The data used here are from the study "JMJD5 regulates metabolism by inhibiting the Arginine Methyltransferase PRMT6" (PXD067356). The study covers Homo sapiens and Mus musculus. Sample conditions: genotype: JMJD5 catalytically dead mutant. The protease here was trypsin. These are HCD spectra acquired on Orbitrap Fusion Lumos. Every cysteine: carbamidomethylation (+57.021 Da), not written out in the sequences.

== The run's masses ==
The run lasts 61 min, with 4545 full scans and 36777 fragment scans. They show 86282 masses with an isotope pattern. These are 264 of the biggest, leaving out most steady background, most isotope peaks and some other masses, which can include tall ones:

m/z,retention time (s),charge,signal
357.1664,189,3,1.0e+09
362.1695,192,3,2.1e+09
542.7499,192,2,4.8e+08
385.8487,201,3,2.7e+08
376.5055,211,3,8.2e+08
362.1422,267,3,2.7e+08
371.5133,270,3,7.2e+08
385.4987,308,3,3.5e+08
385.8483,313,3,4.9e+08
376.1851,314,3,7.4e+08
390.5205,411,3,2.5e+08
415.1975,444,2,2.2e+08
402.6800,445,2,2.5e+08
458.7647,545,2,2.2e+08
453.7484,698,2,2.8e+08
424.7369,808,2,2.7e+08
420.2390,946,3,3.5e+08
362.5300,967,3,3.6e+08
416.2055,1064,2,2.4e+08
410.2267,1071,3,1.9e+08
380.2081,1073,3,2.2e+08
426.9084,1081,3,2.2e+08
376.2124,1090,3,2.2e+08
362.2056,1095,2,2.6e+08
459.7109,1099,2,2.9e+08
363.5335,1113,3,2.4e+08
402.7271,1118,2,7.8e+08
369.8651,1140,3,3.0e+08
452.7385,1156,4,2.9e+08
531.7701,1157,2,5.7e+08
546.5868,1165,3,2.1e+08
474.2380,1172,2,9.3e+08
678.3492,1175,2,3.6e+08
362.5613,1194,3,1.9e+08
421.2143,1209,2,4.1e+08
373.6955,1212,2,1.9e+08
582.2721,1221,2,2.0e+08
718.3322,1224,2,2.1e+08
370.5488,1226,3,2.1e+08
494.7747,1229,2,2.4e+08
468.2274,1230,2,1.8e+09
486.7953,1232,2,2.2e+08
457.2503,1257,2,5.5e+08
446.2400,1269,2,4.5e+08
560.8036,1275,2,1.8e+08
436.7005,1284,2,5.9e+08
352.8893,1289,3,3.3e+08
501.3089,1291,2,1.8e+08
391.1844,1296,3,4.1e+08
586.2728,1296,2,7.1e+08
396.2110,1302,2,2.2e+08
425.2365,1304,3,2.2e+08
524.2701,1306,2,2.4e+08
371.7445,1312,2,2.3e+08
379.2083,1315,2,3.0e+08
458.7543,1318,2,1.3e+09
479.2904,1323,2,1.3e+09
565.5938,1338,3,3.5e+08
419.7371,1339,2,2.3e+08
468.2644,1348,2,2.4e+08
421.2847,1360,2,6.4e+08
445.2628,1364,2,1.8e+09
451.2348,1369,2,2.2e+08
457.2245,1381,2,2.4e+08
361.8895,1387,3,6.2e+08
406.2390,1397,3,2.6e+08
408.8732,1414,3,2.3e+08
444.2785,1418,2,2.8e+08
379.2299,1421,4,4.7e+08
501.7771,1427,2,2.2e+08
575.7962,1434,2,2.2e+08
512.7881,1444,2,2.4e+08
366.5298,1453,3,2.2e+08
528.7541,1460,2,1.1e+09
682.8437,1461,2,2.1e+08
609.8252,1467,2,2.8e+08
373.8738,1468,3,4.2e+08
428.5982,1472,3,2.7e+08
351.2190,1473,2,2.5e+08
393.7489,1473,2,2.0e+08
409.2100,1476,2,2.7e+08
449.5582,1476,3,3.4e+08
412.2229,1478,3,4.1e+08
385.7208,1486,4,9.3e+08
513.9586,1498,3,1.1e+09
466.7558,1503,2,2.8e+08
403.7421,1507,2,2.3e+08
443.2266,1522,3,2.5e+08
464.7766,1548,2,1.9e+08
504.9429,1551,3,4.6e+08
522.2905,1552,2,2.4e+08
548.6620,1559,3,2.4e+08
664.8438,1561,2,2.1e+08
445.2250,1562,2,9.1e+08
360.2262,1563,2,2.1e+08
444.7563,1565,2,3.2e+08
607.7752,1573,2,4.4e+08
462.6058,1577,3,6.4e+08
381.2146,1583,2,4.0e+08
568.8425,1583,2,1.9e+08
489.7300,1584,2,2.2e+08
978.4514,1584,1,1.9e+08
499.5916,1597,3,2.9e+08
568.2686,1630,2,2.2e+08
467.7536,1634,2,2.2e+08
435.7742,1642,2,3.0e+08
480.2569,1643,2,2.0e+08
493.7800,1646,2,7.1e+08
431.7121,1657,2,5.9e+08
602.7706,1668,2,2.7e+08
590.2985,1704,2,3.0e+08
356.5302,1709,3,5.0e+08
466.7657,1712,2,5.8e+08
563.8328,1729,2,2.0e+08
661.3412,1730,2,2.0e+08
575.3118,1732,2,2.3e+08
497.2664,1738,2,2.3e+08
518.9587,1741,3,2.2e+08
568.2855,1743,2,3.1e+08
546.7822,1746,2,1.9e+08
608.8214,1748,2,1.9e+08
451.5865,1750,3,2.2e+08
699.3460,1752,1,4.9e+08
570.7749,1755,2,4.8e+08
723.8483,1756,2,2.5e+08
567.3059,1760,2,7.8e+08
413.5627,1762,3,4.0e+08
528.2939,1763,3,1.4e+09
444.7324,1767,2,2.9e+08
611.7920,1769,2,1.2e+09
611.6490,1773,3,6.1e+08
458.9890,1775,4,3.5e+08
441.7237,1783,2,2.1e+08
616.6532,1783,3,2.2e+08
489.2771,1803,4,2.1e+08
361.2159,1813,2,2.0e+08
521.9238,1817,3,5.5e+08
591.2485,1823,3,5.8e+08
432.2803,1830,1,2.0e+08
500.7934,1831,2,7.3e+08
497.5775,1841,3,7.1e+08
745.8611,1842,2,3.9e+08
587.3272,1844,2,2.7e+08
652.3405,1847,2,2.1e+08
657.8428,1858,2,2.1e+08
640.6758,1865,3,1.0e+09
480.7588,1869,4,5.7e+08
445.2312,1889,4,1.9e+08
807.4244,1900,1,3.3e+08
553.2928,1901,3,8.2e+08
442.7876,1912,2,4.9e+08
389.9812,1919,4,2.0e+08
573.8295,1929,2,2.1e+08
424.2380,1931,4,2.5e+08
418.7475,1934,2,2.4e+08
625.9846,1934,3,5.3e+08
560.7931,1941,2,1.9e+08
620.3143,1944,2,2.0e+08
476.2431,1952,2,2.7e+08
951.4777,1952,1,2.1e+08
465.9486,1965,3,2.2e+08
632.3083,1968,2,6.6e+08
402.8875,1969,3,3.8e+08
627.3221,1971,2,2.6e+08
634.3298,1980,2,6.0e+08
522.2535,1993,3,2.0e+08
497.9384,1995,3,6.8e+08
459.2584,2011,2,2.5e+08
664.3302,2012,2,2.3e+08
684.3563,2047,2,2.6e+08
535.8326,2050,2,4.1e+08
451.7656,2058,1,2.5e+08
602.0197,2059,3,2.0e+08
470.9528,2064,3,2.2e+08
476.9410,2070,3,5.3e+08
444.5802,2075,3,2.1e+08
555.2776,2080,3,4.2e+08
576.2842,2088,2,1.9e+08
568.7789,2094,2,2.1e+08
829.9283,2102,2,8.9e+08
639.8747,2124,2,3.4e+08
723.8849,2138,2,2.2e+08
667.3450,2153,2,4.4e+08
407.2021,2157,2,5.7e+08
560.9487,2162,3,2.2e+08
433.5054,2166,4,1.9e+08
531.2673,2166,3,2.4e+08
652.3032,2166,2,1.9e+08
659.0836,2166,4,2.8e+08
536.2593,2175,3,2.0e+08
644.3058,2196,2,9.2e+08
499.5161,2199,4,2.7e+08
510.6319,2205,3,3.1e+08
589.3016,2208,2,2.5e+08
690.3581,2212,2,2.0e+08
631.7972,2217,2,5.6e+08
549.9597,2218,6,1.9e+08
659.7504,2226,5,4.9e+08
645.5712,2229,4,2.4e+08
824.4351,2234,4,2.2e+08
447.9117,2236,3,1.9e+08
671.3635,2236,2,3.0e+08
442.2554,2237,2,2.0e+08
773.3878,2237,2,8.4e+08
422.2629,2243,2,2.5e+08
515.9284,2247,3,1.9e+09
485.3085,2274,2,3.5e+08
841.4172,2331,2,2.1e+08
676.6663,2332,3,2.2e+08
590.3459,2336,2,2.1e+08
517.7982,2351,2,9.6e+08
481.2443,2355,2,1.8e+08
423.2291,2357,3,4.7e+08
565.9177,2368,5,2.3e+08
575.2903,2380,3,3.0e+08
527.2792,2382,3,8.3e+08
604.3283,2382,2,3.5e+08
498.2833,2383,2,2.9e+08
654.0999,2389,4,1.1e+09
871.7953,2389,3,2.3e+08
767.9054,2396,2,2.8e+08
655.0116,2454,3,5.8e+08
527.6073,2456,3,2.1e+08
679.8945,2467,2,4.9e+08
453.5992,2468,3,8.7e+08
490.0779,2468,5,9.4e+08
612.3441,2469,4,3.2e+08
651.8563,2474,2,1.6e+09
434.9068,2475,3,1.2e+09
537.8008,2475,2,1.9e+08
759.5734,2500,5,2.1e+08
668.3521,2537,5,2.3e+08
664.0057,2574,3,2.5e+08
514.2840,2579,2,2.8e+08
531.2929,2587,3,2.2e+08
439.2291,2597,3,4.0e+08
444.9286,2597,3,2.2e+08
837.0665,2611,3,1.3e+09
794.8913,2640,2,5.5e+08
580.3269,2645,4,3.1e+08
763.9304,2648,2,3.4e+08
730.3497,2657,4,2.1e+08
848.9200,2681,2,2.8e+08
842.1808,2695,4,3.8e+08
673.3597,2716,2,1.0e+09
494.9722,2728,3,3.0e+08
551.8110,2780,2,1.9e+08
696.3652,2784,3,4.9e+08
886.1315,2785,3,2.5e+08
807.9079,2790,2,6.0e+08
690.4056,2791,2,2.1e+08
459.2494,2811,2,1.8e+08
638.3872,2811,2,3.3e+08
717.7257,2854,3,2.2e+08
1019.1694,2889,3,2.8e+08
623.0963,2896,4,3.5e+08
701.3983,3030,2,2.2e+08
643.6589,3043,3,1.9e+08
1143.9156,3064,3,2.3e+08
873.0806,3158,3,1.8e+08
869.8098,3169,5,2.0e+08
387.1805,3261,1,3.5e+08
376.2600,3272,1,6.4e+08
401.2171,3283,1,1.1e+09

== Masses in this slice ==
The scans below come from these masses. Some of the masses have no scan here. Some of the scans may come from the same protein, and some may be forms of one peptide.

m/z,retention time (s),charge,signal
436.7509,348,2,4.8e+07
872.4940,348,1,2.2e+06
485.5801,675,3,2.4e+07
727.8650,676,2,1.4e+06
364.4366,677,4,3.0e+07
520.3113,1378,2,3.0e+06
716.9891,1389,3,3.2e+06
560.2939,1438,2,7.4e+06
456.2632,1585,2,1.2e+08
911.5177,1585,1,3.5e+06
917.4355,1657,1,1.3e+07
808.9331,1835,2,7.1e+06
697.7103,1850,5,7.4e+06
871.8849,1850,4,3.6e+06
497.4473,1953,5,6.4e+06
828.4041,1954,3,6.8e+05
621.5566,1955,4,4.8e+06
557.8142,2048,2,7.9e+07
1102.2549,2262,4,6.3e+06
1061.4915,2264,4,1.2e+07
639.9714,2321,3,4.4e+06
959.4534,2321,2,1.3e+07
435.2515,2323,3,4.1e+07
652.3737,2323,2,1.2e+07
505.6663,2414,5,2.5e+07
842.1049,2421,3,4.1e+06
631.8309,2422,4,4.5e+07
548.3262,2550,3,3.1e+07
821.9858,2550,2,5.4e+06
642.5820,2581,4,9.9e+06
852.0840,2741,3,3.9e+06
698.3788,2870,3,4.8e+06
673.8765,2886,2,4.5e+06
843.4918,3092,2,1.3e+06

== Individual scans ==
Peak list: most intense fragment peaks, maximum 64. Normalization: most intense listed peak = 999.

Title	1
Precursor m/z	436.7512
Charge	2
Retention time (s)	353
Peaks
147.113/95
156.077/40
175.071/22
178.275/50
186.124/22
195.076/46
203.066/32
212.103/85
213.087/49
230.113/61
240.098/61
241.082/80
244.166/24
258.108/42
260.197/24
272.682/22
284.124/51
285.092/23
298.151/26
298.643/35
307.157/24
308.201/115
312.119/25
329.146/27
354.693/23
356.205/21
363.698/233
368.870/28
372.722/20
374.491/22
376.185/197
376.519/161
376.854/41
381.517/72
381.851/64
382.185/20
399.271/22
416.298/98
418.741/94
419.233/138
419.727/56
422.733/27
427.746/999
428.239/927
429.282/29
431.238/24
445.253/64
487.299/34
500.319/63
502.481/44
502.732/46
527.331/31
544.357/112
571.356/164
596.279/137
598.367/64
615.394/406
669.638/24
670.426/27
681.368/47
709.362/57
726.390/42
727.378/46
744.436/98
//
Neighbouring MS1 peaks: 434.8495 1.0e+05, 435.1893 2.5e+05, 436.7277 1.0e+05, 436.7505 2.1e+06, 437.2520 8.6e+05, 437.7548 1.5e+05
Suggested sequence: QEAQRLK, probability 99%
Source protein: Stromal interaction molecule 1 (STIM1, Q13586) (or a close relative)
Fragment ions:
y1 147.113
y2 260.197
y3 416.298
y4 544.357
y4(2+) 272.682
y5 615.394
y5(2+) 308.201
y6 744.436
y6(2+) 372.722
b2 258.108
b3 329.146
b5(2+) 307.157
b6 726.390
b6(2+) 363.698
y3-NH3 399.271
y4-NH3 527.331
y5-NH3 598.367
b2-H2O 240.098
b2-NH3 241.082
b3-NH3 312.119
b5-NH3 596.279
b5-H2O(2+) 298.151
b5-NH3(2+) 298.643
b6-NH3 709.362
b6-H2O(2+) 354.693
a2 230.113
p-H2O(2+) 427.746
p-NH3(2+) 428.239
AQR internal 356.205

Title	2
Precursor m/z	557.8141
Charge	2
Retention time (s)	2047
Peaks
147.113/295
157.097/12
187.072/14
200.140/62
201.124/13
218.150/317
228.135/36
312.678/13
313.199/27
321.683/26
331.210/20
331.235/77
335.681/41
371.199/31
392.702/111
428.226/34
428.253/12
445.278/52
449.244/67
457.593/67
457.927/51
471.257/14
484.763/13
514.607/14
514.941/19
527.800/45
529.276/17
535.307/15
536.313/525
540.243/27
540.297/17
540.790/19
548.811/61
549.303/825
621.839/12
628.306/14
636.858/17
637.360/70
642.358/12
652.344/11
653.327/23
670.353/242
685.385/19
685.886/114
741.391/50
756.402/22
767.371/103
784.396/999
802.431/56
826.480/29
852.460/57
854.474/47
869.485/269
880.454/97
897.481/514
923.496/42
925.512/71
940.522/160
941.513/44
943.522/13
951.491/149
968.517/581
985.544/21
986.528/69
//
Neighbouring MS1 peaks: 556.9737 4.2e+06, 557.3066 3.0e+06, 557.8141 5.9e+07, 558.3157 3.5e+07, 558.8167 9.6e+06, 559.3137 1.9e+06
Suggested sequence: (+43.01)-LRDEINLAK, probability 85%
Source protein: Stromal interaction molecule 1 (STIM1, Q13586)
Fragment ions:
y1 147.113
y2 218.150
y3 331.235
y4 445.278
y7 802.431
b1 157.097
b2 313.199
b3 428.226
b5 670.353
b5(2+) 335.681
b6 784.396
b6(2+) 392.702
b7 897.481
b7(2+) 449.244
b8 968.517
b8(2+) 484.763
y2-H2O 200.140
y2-NH3 201.124
y4-NH3 428.253
y8-H2O 940.522
y8-NH3 941.513
y8-NH3(2+) 471.257
b4-NH3 540.243
b5-H2O 652.344
b5-NH3 653.327
b6-NH3 767.371
b7-NH3 880.454
b8-NH3 951.491
a5 642.358
a6 756.402
a7 869.485
p-H2O(2+) 548.811
p-NH3(2+) 549.303
IN internal 228.135

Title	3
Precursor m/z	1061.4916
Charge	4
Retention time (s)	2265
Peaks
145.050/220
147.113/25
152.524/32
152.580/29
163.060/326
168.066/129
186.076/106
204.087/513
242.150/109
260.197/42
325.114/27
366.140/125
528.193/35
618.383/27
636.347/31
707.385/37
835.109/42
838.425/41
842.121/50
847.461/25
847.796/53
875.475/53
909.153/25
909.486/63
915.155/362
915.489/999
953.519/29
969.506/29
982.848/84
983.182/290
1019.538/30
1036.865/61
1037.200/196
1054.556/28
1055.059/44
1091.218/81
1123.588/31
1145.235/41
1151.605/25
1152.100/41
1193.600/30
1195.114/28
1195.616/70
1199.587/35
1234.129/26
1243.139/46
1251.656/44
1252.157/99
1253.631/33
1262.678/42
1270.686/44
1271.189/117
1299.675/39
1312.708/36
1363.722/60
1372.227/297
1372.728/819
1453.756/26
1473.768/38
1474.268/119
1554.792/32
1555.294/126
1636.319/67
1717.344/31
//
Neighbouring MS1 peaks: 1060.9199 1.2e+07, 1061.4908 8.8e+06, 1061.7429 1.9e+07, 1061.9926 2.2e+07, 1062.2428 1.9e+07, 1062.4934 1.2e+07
Suggested sequence: LQLSGHAMPRLAVTN(+1702.58)TTMTGTVLK, probability 90%
Source protein: Stromal interaction molecule 1 (STIM1, Q13586)
Fragment ions:
y1 147.113
y2 260.197
y6 618.383
b2 242.150
b6 636.347
b7 707.385
b8 838.425
oxonium HexNAc-2H2O 168.066
oxonium HexNAc-H2O 186.076
oxonium HexNAc 204.087
oxonium HexHexNAc 366.140
oxonium Hex2HexNAc 528.193
Y0(3+) 847.461
Y1(3+) 915.155
Y2(3+) 982.848
Y3(3+) 1036.865
Y0(2+) 1270.686
Y1(2+) 1372.227
Y2(2+) 1473.768
Y3(2+) 1554.792
Y0(3+) 13C 847.796
Y1(3+) 13C 915.489
Y3(3+) 13C 1037.200
Y0(2+) 13C 1271.189
Y1(2+) 13C 1372.728
Y2(2+) 13C 1474.268

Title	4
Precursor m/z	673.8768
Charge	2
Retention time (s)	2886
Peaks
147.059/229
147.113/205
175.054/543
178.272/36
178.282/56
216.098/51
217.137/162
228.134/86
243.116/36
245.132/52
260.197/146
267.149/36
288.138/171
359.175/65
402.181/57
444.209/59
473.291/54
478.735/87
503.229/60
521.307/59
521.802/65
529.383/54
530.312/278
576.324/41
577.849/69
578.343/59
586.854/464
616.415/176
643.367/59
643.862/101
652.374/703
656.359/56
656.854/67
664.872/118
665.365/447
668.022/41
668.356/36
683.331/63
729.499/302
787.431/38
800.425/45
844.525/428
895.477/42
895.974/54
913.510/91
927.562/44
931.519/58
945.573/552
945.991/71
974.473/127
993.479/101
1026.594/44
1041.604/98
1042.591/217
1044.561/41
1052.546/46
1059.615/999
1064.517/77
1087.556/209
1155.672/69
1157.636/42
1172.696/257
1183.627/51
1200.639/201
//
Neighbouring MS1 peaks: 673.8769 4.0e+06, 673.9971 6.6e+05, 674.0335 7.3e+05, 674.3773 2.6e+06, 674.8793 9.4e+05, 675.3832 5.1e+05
Suggested sequence: (+43.01)-MINTDLSRILK, probability 90%
Source protein: Large ribosomal subunit protein uL4 (RPL4, P36578)
Fragment ions:
y1 147.113
y2 260.197
y4 529.383
y5 616.415
y6 729.499
y7 844.525
y8 945.573
y8(2+) 473.291
y9 1059.615
y9(2+) 530.312
y10 1172.696
y10(2+) 586.854
b1 175.054
b2 288.138
b3 402.181
b4 503.229
b8 974.473
b9 1087.556
b10 1200.639
y8-H2O 927.562
y9-H2O 1041.604
y9-NH3 1042.591
y9-H2O(2+) 521.307
y9-NH3(2+) 521.802
y10-NH3 1155.672
y10-H2O(2+) 577.849
y10-NH3(2+) 578.343
b8-H2O(2+) 478.735
a1 147.059
p-H2O(2+) 664.872
p-NH3(2+) 665.365
NT internal 216.098
IN internal 228.134
INTD internal 444.209

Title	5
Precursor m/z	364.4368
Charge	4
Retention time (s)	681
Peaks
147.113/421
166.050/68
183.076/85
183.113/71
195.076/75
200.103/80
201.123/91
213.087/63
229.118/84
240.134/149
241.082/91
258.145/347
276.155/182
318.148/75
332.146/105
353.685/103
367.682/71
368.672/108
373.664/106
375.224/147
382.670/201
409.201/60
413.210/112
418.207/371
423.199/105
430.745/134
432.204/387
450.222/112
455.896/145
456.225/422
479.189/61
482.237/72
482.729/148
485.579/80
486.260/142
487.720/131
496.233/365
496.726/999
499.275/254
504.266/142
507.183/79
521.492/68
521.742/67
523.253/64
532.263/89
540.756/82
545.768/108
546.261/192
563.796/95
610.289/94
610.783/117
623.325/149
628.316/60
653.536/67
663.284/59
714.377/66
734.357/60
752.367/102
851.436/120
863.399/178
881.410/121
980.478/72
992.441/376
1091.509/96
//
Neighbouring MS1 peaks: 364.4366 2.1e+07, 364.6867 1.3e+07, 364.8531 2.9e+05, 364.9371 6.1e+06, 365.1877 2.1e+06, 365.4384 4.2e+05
Suggested sequence: AQEEHRTVEVEK, probability 99%
Source protein: Stromal interaction molecule 1 (STIM1, Q13586)
Fragment ions:
y1 147.113
y2 276.155
y3 375.224
y4 504.266
y7(2+) 430.745
y8(2+) 499.275
y9(2+) 563.796
y10(2+) 628.316
b2 200.103
b9(2+) 540.756
y2-H2O 258.145
y4-H2O 486.260
b2-NH3 183.076
p(3+) 485.579

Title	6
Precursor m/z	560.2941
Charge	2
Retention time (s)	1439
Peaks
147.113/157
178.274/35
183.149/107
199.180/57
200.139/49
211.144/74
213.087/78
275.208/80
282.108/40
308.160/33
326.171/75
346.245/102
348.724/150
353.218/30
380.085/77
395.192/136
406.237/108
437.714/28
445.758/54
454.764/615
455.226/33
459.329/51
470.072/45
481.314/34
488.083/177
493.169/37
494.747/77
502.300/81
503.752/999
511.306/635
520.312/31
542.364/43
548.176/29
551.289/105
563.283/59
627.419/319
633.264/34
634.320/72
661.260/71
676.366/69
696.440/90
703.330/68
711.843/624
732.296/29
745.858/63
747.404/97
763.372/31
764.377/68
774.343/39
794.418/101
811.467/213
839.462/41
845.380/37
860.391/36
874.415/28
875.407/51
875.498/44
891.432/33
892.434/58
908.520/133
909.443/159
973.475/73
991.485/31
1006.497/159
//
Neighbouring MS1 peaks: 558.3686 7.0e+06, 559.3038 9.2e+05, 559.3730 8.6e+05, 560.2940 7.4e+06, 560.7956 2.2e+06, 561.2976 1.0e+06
Suggested sequence: LPDS(+79.97)PALAKK, probability 99%
Source protein: Stromal interaction molecule 1 (STIM1, Q13586)
Fragment ions:
y1 147.113
y2 275.208
y3 346.245
y4 459.329
y6 627.419
y7 794.418
y8 909.443
y8(2+) 455.226
y9 1006.497
y9(2+) 503.752
b2 211.144
b3 326.171
b4 493.169
b6 661.260
b7 774.343
b8 845.380
b9 973.475
y7-H3PO4 696.440
y7-H3PO4(2+) 348.724
y8-H3PO4 811.467
y8-H2O 891.432
y8-H3PO4(2+) 406.237
y9-H3PO4 908.520
y9-H3PO4(2+) 454.764
y9-H2O(2+) 494.747
b3-H2O 308.160
b4-H3PO4 395.192
b6-H3PO4 563.283
b7-H3PO4 676.366
b8-H3PO4 747.404
b9-H3PO4 875.498
a2 183.149
a6 633.264
p-H3PO4(2+) 511.306
p-H2O(2+) 551.289
AK internal 200.139
PD internal 213.087
PALA internal 353.218
PDS(+79.97) internal 380.085
PALAK internal 481.314
PDS(+79.97)PA internal 548.176

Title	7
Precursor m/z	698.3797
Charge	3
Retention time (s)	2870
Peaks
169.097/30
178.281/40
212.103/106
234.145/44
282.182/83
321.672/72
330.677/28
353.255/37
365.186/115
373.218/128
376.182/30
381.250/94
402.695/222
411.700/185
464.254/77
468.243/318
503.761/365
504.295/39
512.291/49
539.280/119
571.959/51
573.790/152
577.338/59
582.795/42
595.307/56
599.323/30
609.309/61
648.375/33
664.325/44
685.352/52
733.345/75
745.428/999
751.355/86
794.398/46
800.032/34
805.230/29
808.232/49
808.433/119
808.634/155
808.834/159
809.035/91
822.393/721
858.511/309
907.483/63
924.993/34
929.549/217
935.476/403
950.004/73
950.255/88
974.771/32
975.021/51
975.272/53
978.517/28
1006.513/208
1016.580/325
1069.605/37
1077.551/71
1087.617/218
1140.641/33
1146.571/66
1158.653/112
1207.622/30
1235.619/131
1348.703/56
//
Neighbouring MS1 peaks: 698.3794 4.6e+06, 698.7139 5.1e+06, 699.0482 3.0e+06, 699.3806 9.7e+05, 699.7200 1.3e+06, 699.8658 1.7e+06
Suggested sequence: RYAICSALAASALPALVMSK, probability 99%
Source protein: Large ribosomal subunit protein uL4 (RPL4, P36578)
Fragment ions:
y2 234.145
y3 365.186
y4 464.254
y5 577.338
y6 648.375
y7 745.428
y7(2+) 373.218
y8 858.511
y9 929.549
y10 1016.580
y11 1087.617
y12 1158.653
b4 504.295
b5 664.325
b6 751.355
b6(2+) 376.182
b7 822.393
b7(2+) 411.700
b8 935.476
b8(2+) 468.243
b9 1006.513
b9(2+) 503.761
b10 1077.551
b10(2+) 539.280
b11(2+) 582.795
b12 1235.619
b13 1348.703
y11-H2O 1069.605
y12-H2O 1140.641
b6-H2O 733.345
b7-H2O(2+) 402.695
b11-H2O 1146.571
b11-H2O(2+) 573.790
b12-H2O(2+) 609.309
a7 794.398
a8 907.483
a9 978.517
a12 1207.622
PA internal 169.097
ALP internal 282.182
PALV internal 381.250
PALVM internal 512.291
PALVMS internal 599.323

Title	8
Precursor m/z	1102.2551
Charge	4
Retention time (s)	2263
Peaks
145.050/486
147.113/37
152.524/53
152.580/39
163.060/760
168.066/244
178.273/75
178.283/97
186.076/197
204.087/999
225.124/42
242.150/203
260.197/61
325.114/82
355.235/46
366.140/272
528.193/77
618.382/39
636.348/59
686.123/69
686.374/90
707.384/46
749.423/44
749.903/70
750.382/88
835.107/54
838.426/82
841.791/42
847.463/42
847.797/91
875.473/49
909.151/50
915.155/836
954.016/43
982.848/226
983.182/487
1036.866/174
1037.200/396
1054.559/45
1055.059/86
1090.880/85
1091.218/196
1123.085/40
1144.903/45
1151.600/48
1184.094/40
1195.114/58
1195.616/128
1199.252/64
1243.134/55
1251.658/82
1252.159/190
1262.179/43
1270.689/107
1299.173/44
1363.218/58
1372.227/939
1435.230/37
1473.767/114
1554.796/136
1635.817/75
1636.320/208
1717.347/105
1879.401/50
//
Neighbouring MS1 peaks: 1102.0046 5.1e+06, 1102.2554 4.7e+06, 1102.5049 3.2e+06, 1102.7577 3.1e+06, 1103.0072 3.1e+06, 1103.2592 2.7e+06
Suggested sequence: LQLSGHAMPRLAVTN(+1864.63)TTMTGTVLK as its M+1 isotope, probability 90%
Source protein: Stromal interaction molecule 1 (STIM1, Q13586)
Fragment ions:
y1 147.113
y2 260.197
y6 618.382
y7 749.423
b2 242.150
b3 355.235
b6 636.348
b7 707.384
b8 838.426
b2-NH3 225.124
oxonium HexNAc-2H2O 168.066
oxonium HexNAc-H2O 186.076
oxonium HexNAc 204.087
oxonium HexHexNAc 366.140
oxonium Hex2HexNAc 528.193
Y0(3+) 847.463
Y1(3+) 915.155
Y2(3+) 982.848
Y3(3+) 1036.866
Y4(3+) 1090.880
Y5(3+) 1144.903
Y0(2+) 1270.689
Y1(2+) 1372.227
Y2(2+) 1473.767
Y3(2+) 1554.796
Y4(2+) 1635.817
Y0(3+) 13C 847.797
Y2(3+) 13C 983.182
Y3(3+) 13C 1037.200
Y4(3+) 13C 1091.218
Y4(2+) 13C 1636.320

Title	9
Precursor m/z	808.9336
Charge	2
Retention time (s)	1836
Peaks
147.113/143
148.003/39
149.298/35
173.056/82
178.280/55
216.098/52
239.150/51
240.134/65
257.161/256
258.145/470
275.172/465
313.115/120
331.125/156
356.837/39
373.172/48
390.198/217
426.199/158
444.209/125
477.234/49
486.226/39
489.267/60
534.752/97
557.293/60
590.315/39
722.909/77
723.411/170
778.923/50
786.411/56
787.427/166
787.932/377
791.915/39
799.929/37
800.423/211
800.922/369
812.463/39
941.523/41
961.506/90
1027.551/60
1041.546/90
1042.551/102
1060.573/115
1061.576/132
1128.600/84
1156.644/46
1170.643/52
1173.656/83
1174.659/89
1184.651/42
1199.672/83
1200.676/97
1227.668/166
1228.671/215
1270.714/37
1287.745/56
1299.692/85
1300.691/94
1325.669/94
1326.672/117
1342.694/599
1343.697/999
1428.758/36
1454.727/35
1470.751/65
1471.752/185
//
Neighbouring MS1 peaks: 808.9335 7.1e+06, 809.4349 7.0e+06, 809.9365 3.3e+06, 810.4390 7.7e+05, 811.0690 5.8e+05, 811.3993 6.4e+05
Suggested sequence: (+43.01)-EGTLIVRQSTVDQK, probability 90%
Source protein: Isoform 6 of Mitogen-activated protein kinase kinase kinase kinase 4 (MAP4K4, O95819-6) (or a close relative)
Fragment ions:
y1 147.113
y2 275.172
y3 390.198
y4 489.267
y5 590.315
y8 961.506
y9 1060.573
y10 1173.656
y13(2+) 722.909
b1 173.056
b3 331.125
b4 444.209
b5 557.293
b7 812.463
b9 1027.551
b10 1128.600
b11 1227.668
b12 1342.694
b13 1470.751
y2-H2O 257.161
y2-NH3 258.145
y3-NH3 373.172
b3-H2O 313.115
b4-H2O 426.199
b12-NH3 1325.669
a11 1199.672
p-H2O(2+) 799.929
p-NH3(2+) 800.423
QS internal 216.098
p-NH3(2+) 13C 800.922
y9 13C 1061.576
y10 13C 1174.659
a11 13C 1200.676
b11 13C 1228.671
b12-NH3 13C 1326.672

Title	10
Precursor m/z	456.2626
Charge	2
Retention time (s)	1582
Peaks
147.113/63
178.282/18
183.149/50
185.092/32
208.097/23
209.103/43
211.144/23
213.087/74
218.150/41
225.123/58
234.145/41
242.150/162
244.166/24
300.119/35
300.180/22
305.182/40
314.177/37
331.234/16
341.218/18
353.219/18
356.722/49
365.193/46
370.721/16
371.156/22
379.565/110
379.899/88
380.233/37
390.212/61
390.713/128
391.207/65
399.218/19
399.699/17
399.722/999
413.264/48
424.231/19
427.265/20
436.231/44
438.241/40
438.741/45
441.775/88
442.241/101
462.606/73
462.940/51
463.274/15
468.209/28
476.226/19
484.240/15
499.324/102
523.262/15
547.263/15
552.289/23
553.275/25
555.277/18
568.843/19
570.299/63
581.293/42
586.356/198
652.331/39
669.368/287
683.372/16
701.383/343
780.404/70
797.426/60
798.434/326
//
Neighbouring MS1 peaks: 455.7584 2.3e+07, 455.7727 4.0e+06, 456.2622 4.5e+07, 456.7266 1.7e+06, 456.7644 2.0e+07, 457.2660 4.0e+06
Against scan 6, the neutral mass is about 208.06 Da lighter. The peaks in common include that scan's b2 and y1. Shifted by that mass, divided by the ion's charge: that scan's y7 to 586.356 (y6 here), y8 to 701.383 (y7 here), y9 to 798.434 (y8 here), y9(2+) to 399.722 (y8(2+) here).
Suggested sequence: LPDSPALAK, probability 99%
Source protein: Stromal interaction molecule 1 (STIM1, Q13586)
Fragment ions:
y1 147.113
y2 218.150
y3 331.234
y5 499.324
y6 586.356
y7 701.383
y8 798.434
y8(2+) 399.722
b2 211.144
b6 581.293
y7-H2O 683.372
y8-H2O(2+) 390.713
y8-NH3(2+) 391.207
a2 183.149
SP internal 185.092
PD internal 213.087
PDS internal 300.119
PALA internal 353.219
DSPA internal 371.156
PDSPA internal 468.209

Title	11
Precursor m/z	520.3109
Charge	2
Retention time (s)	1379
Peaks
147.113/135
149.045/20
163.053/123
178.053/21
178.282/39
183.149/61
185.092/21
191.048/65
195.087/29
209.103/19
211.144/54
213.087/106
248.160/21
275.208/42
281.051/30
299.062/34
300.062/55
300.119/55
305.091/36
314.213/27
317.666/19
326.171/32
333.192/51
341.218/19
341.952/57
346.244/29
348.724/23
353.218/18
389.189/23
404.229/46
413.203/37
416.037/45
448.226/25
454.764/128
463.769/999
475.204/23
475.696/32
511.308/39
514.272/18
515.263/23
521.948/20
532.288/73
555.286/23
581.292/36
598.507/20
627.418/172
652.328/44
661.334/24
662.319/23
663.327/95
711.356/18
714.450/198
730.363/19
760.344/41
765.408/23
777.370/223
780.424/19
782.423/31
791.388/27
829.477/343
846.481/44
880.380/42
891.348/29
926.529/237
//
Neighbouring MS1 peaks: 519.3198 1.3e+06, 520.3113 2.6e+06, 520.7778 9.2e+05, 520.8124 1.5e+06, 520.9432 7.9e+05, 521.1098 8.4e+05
Compared with scan 6, the neutral mass is about 79.97 Da lighter. The peaks in common include scan 6's b2, b3, y1, y2, y3 and y6. Shifted by that mass: scan 6's b4 to 413.203, b6 to 581.292, b8 to 765.408, y7 to 714.450, y8 to 829.477.
Suggested sequence: LPDSPALAKK, probability 99%
Source protein: Stromal interaction molecule 1 (STIM1, Q13586)
Fragment ions:
y1 147.113
y2 275.208
y3 346.244
y6 627.418
y6(2+) 314.213
y7 714.450
y8 829.477
y9 926.529
y9(2+) 463.769
b2 211.144
b3 326.171
b4 413.203
b6 581.292
b8 765.408
y7-H2O(2+) 348.724
y9-H2O(2+) 454.764
a2 183.149
p-H2O(2+) 511.308
SP internal 185.092
PD internal 213.087
PDS internal 300.119
PALA internal 353.218

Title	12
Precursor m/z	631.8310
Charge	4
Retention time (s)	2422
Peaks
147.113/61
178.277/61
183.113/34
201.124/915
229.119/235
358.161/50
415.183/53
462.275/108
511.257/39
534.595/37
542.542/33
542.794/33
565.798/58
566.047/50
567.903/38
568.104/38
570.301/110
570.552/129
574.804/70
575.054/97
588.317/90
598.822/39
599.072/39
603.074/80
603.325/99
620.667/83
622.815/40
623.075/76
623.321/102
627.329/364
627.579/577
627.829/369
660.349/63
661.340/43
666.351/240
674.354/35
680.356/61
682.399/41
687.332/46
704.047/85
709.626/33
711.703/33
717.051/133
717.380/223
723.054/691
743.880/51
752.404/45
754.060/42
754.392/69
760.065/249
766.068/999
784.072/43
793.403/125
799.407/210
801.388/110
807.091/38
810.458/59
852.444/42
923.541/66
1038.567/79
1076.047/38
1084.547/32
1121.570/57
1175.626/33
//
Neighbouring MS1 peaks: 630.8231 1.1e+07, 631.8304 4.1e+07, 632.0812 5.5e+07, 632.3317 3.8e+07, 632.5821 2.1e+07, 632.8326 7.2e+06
Suggested sequence: DLEGLHRAEQSLHDLQERLHK, probability 99%
Source protein: Stromal interaction molecule 1 (STIM1, Q13586)
Fragment ions:
y1 147.113
y5 682.399
y6 810.458
y7 923.541
y7(2+) 462.275
y8 1038.567
y9 1175.626
y9(2+) 588.317
y12(2+) 752.404
y14(2+) 852.444
y15(3+) 620.667
y16(3+) 666.351
y17(3+) 704.047
y18(3+) 723.054
y18(4+) 542.542
y19(3+) 766.068
y19(4+) 574.804
y20(4+) 603.074
b2 229.119
b3 358.161
b4 415.183
b9(2+) 511.257
b13(2+) 743.880
b14(2+) 801.388
b14(3+) 534.595
b20(3+) 793.403
a2 201.124
p-H2O(4+) 627.329
p-NH3(4+) 627.579
y18(4+) 13C 542.794
y19(4+) 13C 575.054
y20(4+) 13C 603.325
p-NH3(4+) 13C 627.829

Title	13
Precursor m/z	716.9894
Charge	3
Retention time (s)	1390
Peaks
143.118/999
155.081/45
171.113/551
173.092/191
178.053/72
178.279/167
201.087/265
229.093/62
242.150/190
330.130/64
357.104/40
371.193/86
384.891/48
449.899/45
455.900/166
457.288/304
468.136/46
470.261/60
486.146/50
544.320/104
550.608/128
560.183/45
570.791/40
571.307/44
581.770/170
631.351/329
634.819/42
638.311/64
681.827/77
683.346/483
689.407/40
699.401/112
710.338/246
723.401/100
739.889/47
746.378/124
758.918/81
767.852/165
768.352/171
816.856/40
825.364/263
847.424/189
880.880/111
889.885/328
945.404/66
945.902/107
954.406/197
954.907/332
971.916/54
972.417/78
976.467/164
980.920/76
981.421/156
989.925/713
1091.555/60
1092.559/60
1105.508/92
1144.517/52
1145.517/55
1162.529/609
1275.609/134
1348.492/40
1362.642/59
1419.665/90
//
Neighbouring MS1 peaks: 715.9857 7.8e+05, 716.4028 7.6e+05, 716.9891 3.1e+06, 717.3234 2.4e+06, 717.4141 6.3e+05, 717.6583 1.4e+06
Suggested sequence: AVAEEDN(+0.98)GSIGEETDSSPGRK, probability 99%
Source protein: Stromal interaction molecule 1 (STIM1, Q13586)
Fragment ions:
y4 457.288
y5 544.320
y6 631.351
y7 746.378
y8 847.424
y9 976.467
y10 1105.508
y11 1162.529
y11(2+) 581.770
y12 1275.609
y12(2+) 638.311
y13 1362.642
y13(2+) 681.827
y14 1419.665
y14(2+) 710.338
y15(2+) 767.852
y16(2+) 825.364
y17(2+) 889.885
y18(2+) 954.406
y19(2+) 989.925
b2 171.113
b3 242.150
b4 371.193
y11-H2O 1144.517
y16-NH3(2+) 816.856
y17-H2O(2+) 880.880
y18-H2O(2+) 945.404
y18-NH3(2+) 945.902
y19-H2O(2+) 980.920
a2 143.118
PG internal 155.081
AE-CO internal 173.092
AE internal 201.087
AEE internal 330.130
y15(2+) 13C 768.352
y18(2+) 13C 954.907
y19-H2O(2+) 13C 981.421
y11-H2O 13C 1145.517

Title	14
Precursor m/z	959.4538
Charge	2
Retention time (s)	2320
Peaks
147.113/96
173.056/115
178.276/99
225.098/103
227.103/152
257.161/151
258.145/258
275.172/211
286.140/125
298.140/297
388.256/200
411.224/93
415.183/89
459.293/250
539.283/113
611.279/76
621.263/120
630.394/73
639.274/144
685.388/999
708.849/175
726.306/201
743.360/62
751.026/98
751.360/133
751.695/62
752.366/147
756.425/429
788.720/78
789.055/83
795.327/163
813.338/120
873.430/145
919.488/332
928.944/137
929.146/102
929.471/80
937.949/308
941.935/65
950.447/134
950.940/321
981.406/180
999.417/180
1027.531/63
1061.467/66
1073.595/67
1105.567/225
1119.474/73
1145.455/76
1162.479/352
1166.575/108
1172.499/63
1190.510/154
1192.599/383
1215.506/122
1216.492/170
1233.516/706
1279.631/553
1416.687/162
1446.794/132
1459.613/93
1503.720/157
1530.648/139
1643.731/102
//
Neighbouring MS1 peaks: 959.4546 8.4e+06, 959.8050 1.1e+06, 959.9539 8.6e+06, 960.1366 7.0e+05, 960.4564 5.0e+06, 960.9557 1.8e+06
Suggested sequence: (+43.01)-ELESHSSWYAPEALQK, probability 90%
Source protein: Stromal interaction molecule 1 (STIM1, Q13586)
Fragment ions:
y1 147.113
y2 275.172
y3 388.256
y4 459.293
y6 685.388
y7 756.425
y8 919.488
y9 1105.567
y10 1192.599
y11 1279.631
y12 1416.687
y12(2+) 708.849
y13 1503.720
y13(2+) 752.366
y15(2+) 873.430
b1 173.056
b2 286.140
b3 415.183
b5 639.274
b6 726.306
b7 813.338
b8 999.417
b9 1162.479
b10 1233.516
b12 1459.613
b13 1530.648
b14 1643.731
y2-H2O 257.161
y13-H2O(2+) 743.360
b5-H2O 621.263
b7-H2O 795.327
b8-H2O 981.406
b10-H2O 1215.506
a2 258.145
a5 611.279
p-H2O(2+) 950.447
p-NH3(2+) 950.940
SH internal 225.098
PE internal 227.103
APE internal 298.140
PEAL internal 411.224
PEALQ internal 539.283

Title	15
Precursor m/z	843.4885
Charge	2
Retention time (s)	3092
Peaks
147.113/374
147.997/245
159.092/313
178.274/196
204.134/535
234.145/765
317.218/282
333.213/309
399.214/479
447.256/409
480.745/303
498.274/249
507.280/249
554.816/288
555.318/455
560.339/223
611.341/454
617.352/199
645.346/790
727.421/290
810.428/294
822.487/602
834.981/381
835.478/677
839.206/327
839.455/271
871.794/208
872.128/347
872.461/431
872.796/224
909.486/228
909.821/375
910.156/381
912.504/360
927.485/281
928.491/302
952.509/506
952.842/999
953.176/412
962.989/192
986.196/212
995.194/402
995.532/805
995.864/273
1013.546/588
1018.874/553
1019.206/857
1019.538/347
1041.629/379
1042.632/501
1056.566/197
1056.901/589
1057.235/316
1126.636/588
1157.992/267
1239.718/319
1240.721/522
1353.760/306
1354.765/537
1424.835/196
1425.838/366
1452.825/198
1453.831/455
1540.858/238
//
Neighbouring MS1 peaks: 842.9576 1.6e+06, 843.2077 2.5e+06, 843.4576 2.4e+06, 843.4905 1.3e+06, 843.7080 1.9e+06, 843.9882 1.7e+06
Suggested sequence: (+43.01)-AFRNIPGITLLNVSK, probability 55%
Source protein: Large ribosomal subunit protein uL4 (RPL4, P36578), if the peptide is right
Fragment ions:
y1 147.113
y2 234.145
y3 333.213
y4 447.256
y5 560.339
y10 1041.629
b5 645.346
b8 912.504
b9 1013.546
b9(2+) 507.280
b10 1126.636
b11 1239.718
b12 1353.760
b13 1452.825
b9-H2O(2+) 498.274
b10-H2O(2+) 554.816
a5 617.352
a13 1424.835
p-NH3(2+) 834.981
p-NH3(2+) 13C 835.478

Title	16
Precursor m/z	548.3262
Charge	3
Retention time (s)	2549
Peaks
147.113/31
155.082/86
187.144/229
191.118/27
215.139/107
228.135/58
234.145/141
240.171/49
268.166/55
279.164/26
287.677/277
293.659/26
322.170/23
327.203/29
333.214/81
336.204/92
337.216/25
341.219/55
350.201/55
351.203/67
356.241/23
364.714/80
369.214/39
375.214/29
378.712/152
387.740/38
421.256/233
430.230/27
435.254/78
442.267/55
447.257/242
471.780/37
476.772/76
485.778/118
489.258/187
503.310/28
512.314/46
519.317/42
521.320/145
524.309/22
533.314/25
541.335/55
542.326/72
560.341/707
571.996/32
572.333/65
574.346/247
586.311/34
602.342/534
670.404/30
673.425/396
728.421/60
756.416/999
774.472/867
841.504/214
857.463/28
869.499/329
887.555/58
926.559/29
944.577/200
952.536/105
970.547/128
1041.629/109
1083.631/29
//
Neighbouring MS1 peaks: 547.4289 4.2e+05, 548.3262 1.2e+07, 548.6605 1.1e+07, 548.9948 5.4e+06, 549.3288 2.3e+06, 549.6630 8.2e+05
Suggested sequence: AFRNIPGITLLNVSK, probability 99%
Source protein: Large ribosomal subunit protein uL4 (RPL4, P36578)
Fragment ions:
y1 147.113
y2 234.145
y3 333.214
y4 447.257
y5 560.341
y6 673.425
y6(2+) 337.216
y7 774.472
y7(2+) 387.740
y8 887.555
y9 944.577
y10 1041.629
y10(2+) 521.320
b3 375.214
b4 489.258
b5 602.342
b6(2+) 350.201
b7 756.416
b7(2+) 378.712
b8 869.499
b8(2+) 435.254
b9 970.547
b9(2+) 485.778
b10 1083.631
y4-NH3 430.230
y10-H2O(2+) 512.314
b9-H2O 952.536
b9-H2O(2+) 476.772
b10-H2O(2+) 533.314
a2 191.118
a5 574.346
a7 728.421
a8 841.504
PG internal 155.082
IT-CO internal 187.144
IT internal 215.139
NI internal 228.135
IPG internal 268.166
LNV internal 327.203
LLN internal 341.219
PGIT internal 369.214
TLLN internal 442.267

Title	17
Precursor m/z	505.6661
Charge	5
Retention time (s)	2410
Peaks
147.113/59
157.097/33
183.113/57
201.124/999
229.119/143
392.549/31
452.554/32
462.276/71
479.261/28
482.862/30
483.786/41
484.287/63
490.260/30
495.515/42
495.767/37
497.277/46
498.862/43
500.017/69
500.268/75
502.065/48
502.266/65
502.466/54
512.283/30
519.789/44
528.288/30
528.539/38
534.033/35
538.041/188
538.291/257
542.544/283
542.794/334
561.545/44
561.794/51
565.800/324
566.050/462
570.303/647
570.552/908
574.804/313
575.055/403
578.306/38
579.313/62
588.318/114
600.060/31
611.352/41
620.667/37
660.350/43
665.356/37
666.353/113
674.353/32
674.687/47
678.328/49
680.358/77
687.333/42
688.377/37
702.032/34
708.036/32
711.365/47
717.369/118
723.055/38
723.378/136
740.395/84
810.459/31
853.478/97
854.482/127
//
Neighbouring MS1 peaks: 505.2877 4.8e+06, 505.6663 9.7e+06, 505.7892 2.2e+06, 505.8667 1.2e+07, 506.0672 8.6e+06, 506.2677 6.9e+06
Same neutral mass as scan 12, at another charge and at about the same time. Shared peaks include scan 12's b2, y1, y6, y7(2+), y9(2+), y15(3+), y16(3+) and y18(3+).
Suggested sequence: DLEGLHRAEQSLHDLQERLHK, probability 99%
Source protein: Stromal interaction molecule 1 (STIM1, Q13586)
Fragment ions:
y1 147.113
y6 810.459
y7(2+) 462.276
y8(2+) 519.789
y9(2+) 588.318
y9(3+) 392.549
y11(2+) 688.377
y15(3+) 620.667
y16(3+) 666.353
y18(3+) 723.055
b2 229.119
y9-H2O(2+) 579.313
a2 201.124
p-H2O(5+) 502.065
p-NH3(5+) 502.266
LHDL internal 479.261
p-NH3(5+) 13C 502.466

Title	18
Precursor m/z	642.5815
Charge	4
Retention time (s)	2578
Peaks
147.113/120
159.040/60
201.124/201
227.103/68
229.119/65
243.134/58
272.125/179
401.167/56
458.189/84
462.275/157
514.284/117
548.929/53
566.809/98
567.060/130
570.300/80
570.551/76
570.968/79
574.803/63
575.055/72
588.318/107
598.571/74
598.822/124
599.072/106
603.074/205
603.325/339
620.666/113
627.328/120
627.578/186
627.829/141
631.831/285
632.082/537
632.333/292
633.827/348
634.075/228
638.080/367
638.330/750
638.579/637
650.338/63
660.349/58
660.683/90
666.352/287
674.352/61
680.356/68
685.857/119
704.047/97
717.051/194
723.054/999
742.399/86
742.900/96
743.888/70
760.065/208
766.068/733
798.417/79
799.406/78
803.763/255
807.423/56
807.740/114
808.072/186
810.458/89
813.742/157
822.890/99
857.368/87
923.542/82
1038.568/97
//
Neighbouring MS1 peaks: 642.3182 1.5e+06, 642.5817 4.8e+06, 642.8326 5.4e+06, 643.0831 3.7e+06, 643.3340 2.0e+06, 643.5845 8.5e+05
Against scan 12, this peptide measures about 43.00 Da heavier. The peaks in common include scan 12's y9(2+), y15(3+), y16(3+), y17(3+), y18(3+), y19(3+), y19(4+) and y20(4+). Shifted by that mass, divided by the ion's charge: that scan's b2 to 272.125, b3 to 401.167, b4 to 458.189, b14(2+) to 822.890, b14(3+) to 548.929.
Suggested sequence: (+43.01)-DLEGLHRAEQSLHDLQERLHK, probability 85%
Source protein: Stromal interaction molecule 1 (STIM1, Q13586)
Fragment ions:
y1 147.113
y6 810.458
y7 923.542
y7(2+) 462.275
y8 1038.568
y9(2+) 588.318
y15(3+) 620.666
y16(3+) 666.352
y17(3+) 704.047
y18(3+) 723.054
y19(3+) 766.068
y19(4+) 574.803
y20(3+) 803.763
y20(4+) 603.074
b1 159.040
b2 272.125
b3 401.167
b4 458.189
b14(2+) 822.890
b14(3+) 548.929
b20(3+) 807.740
y12-NH3(2+) 743.888
p-H2O(4+) 638.080
p-NH3(4+) 638.330
SL internal 201.124
DL internal 229.119
LE internal 243.134
y19(4+) 13C 575.055
y20(4+) 13C 603.325
p-NH3(4+) 13C 638.579
b20(3+) 13C 808.072

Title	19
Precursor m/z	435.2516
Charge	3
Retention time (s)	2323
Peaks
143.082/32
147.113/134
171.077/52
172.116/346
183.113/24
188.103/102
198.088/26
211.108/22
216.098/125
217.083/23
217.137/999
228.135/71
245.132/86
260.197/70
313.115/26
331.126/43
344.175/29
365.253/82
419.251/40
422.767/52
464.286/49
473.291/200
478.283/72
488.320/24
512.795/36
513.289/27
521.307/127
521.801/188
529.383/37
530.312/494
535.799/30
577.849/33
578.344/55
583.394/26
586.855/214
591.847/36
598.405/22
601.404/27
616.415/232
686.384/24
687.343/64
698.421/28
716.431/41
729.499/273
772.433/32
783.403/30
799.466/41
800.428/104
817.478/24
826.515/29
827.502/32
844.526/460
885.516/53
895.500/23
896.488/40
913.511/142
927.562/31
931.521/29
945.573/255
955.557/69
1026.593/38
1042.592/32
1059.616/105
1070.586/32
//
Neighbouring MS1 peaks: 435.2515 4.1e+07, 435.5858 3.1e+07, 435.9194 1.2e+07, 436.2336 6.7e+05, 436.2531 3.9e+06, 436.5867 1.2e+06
Compared with scan 4, the neutral mass is about 43.01 Da lighter. Shared peaks include scan 4's y5, y6, y7, y8, y8(2+), y9, y9(2+) and y10(2+). Shifted by that mass: scan 4's b2 to 245.132.
Suggested sequence: MINTDLSRILK, probability 99%
Source protein: Large ribosomal subunit protein uL4 (RPL4, P36578)
Fragment ions:
y1 147.113
y2 260.197
y4 529.383
y5 616.415
y6 729.499
y6(2+) 365.253
y7 844.526
y7(2+) 422.767
y8 945.573
y8(2+) 473.291
y9 1059.616
y9(2+) 530.312
y10(2+) 586.855
b2 245.132
y5-H2O 598.405
y7-H2O 826.515
y7-NH3 827.502
y8-H2O 927.562
y8-H2O(2+) 464.286
y9-NH3 1042.592
y9-H2O(2+) 521.307
y9-NH3(2+) 521.801
y10-H2O(2+) 577.849
y10-NH3(2+) 578.344
a2 217.137
NT-CO internal 188.103
NT-H2O internal 198.088
NT internal 216.098
TD internal 217.083
IN internal 228.135
NTD-H2O internal 313.115
NTD internal 331.126

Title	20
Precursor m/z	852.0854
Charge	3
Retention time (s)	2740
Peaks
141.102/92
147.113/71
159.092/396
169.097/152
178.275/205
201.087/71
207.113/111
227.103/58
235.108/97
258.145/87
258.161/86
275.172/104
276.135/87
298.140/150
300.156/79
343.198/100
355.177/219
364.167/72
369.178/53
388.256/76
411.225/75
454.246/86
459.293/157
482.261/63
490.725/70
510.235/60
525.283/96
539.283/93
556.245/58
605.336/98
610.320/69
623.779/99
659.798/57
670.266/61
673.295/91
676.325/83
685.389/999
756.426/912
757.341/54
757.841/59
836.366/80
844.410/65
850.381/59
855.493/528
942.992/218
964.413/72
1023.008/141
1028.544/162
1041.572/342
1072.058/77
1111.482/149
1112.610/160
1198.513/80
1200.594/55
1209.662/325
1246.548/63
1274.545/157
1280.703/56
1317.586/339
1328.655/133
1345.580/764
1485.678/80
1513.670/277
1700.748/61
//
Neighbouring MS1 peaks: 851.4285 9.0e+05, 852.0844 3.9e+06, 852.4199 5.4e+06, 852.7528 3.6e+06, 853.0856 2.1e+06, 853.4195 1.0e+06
Suggested sequence: FSFQCPGRMYAPAWVAPEALQK, probability 99%
Source protein: Scaffold protein ILK (ILK, Q13418)
Fragment ions:
y1 147.113
y2 275.172
y3 388.256
y4 459.293
y6 685.389
y6(2+) 343.198
y7 756.426
y8 855.493
y9 1041.572
y10 1112.610
y11 1209.662
y11(2+) 605.336
y12 1280.703
y17(2+) 942.992
y18(2+) 1023.008
b2 235.108
b4 510.235
b5 670.266
b8(2+) 490.725
b9 1111.482
b9(2+) 556.245
b10 1274.545
b11 1345.580
b11(2+) 673.295
b13 1513.670
b13(2+) 757.341
b14(2+) 850.381
y2-NH3 258.145
b3-H2O 364.167
a2 207.113
a10 1246.548
a11 1317.586
a13 1485.678
AP-CO internal 141.102
AP internal 169.097
EA internal 201.087
PE internal 227.103
FQ internal 276.135
APE internal 298.140
PAW internal 355.177
APEA internal 369.178
PEAL internal 411.225
PAWV internal 454.246
PAWVA internal 525.283
PEALQ internal 539.283
PGRMYA internal 676.325
W immonium 159.092
b13(2+) 13C 757.841

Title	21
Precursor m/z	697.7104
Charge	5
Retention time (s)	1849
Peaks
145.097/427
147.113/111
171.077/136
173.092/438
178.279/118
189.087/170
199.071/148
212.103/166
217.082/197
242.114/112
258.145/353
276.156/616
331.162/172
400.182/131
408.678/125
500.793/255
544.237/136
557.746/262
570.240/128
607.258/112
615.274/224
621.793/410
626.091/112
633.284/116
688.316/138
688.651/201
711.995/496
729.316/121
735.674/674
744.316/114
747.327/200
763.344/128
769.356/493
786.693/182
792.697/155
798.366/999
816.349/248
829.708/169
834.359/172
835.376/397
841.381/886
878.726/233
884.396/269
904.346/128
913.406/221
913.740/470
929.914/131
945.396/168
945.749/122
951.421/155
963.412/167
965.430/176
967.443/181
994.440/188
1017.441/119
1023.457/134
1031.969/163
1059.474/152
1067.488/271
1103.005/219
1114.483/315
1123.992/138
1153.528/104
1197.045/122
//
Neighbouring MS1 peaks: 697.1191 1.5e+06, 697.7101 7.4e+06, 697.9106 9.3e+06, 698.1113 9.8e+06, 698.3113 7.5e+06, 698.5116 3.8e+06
Suggested sequence: ATGTSSGANSEESTAAEFCRIDKPLCHSEDEK, probability 99%
Source protein: Stromal interaction molecule 1 (STIM1, Q13586)
Fragment ions:
y1 147.113
y2 276.156
y5 607.258
y6 744.316
y7 904.346
y9 1114.483
y9(2+) 557.746
y10(2+) 621.793
y15(2+) 967.443
y16(2+) 1031.969
y16(3+) 688.316
y17(2+) 1067.488
y17(3+) 711.995
y18(2+) 1103.005
y18(3+) 735.674
y19(2+) 1153.528
y19(3+) 769.356
y20(2+) 1197.045
y20(3+) 798.366
y21(3+) 841.381
y22(3+) 884.396
y23(3+) 913.406
y24(3+) 951.421
b2 173.092
b4 331.162
b8 633.284
b9 747.327
b10 834.359
y2-H2O 258.145
y16-NH3(2+) 1023.457
b3-H2O 212.103
b5-H2O 400.182
b7-H2O 544.237
b8-H2O 615.274
b9-H2O 729.316
b10-H2O 816.349
b11-H2O 945.396
a2 145.097
TS-H2O internal 171.077
TS internal 189.087
SE-H2O internal 199.071
SE internal 217.082
y16(3+) 13C 688.651
y23(3+) 13C 913.740

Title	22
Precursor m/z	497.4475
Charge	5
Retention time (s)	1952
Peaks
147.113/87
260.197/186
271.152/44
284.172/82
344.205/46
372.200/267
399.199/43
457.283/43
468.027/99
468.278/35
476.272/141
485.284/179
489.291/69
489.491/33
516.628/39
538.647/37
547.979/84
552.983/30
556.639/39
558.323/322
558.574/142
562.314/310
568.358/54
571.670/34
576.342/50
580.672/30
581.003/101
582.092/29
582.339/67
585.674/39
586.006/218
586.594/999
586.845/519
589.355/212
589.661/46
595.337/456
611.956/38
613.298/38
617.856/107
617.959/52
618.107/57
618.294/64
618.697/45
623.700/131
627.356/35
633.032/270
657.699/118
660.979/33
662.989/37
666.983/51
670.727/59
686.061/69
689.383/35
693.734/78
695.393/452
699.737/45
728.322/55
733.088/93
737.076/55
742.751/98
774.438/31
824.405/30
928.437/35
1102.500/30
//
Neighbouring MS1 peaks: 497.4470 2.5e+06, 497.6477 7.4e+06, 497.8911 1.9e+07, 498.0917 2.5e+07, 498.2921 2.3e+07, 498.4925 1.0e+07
Suggested sequence: RNTLFGTFHVAHSSSLDDVDHK, probability 90%
Source protein: Stromal interaction molecule 1 (STIM1, Q13586)
Fragment ions:
y1 147.113
y2 284.172
y3 399.199
y5 613.298
y6 728.322
y8 928.437
y10 1102.500
y17(3+) 617.959
y18(3+) 666.983
b2 271.152
b3 372.200
b4 485.284
a3 344.205
y17(3+) 13C 618.294

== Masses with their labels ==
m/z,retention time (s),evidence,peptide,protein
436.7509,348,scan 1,QEAQRLK,STIM1 (or a close relative)
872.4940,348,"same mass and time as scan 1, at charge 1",QEAQRLK,STIM1 (or a close relative)
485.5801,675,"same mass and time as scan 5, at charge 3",AQEEHRTVEVEK,STIM1
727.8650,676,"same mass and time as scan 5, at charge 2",AQEEHRTVEVEK,STIM1
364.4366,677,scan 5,AQEEHRTVEVEK,STIM1
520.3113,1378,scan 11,LPDSPALAKK,STIM1
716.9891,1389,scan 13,AVAEEDN(+0.98)GSIGEETDSSPGRK,STIM1
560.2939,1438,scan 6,LPDS(+79.97)PALAKK,STIM1
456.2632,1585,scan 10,LPDSPALAK,STIM1
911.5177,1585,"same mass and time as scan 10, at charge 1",LPDSPALAK,STIM1
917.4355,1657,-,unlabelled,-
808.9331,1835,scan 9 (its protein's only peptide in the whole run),(+43.01)-EGTLIVRQSTVDQK,MAP4K4 (or a close relative) (rests on one peptide)
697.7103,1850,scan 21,ATGTSSGANSEESTAAEFCRIDKPLCHSEDEK,STIM1
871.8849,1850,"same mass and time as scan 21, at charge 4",ATGTSSGANSEESTAAEFCRIDKPLCHSEDEK,STIM1
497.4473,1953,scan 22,RNTLFGTFHVAHSSSLDDVDHK,STIM1
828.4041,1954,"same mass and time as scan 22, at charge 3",RNTLFGTFHVAHSSSLDDVDHK,STIM1
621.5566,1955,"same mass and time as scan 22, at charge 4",RNTLFGTFHVAHSSSLDDVDHK,STIM1
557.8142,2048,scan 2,(+43.01)-LRDEINLAK,STIM1
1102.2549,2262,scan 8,LQLSGHAMPRLAVTN(+1864.63)TTMTGTVLK as its M+1 isotope,STIM1
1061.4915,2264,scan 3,LQLSGHAMPRLAVTN(+1702.58)TTMTGTVLK,STIM1
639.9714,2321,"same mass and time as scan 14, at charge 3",(+43.01)-ELESHSSWYAPEALQK,STIM1
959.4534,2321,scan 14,(+43.01)-ELESHSSWYAPEALQK,STIM1
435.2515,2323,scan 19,MINTDLSRILK,RPL4
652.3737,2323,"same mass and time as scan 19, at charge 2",MINTDLSRILK,RPL4
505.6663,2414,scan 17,DLEGLHRAEQSLHDLQERLHK,STIM1
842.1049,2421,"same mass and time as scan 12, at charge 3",DLEGLHRAEQSLHDLQERLHK,STIM1
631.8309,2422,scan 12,DLEGLHRAEQSLHDLQERLHK,STIM1
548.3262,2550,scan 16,AFRNIPGITLLNVSK,RPL4
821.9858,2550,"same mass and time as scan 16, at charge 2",AFRNIPGITLLNVSK,RPL4
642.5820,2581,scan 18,(+43.01)-DLEGLHRAEQSLHDLQERLHK,STIM1
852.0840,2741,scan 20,FSFQCPGRMYAPAWVAPEALQK,ILK
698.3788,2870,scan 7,RYAICSALAASALPALVMSK,RPL4
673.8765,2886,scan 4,(+43.01)-MINTDLSRILK,RPL4
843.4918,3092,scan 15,(+43.01)-AFRNIPGITLLNVSK (uncertain),"RPL4, if the peptide is right"

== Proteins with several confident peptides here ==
- Scans 1, 2, 3, 5, 6, 8, 10, 11, 12, 13, 14, 17, 18, 21 and 22: 11 peptides of Stromal interaction molecule 1 (STIM1, Q13586). These scans cover residues 31-62, 157-180, 247-279, 286-301, 334-349, 387-408, 572-581 and 652-672 of its 685 residues. 1 of the peptides could also come from a close relative.
- Scans 4, 7, 16 and 19: 3 peptides of Large ribosomal subunit protein uL4 (RPL4, P36578). These scans cover residues 121-140, 220-234 and 284-294 of its 427 residues. Scan 15 may belong here too.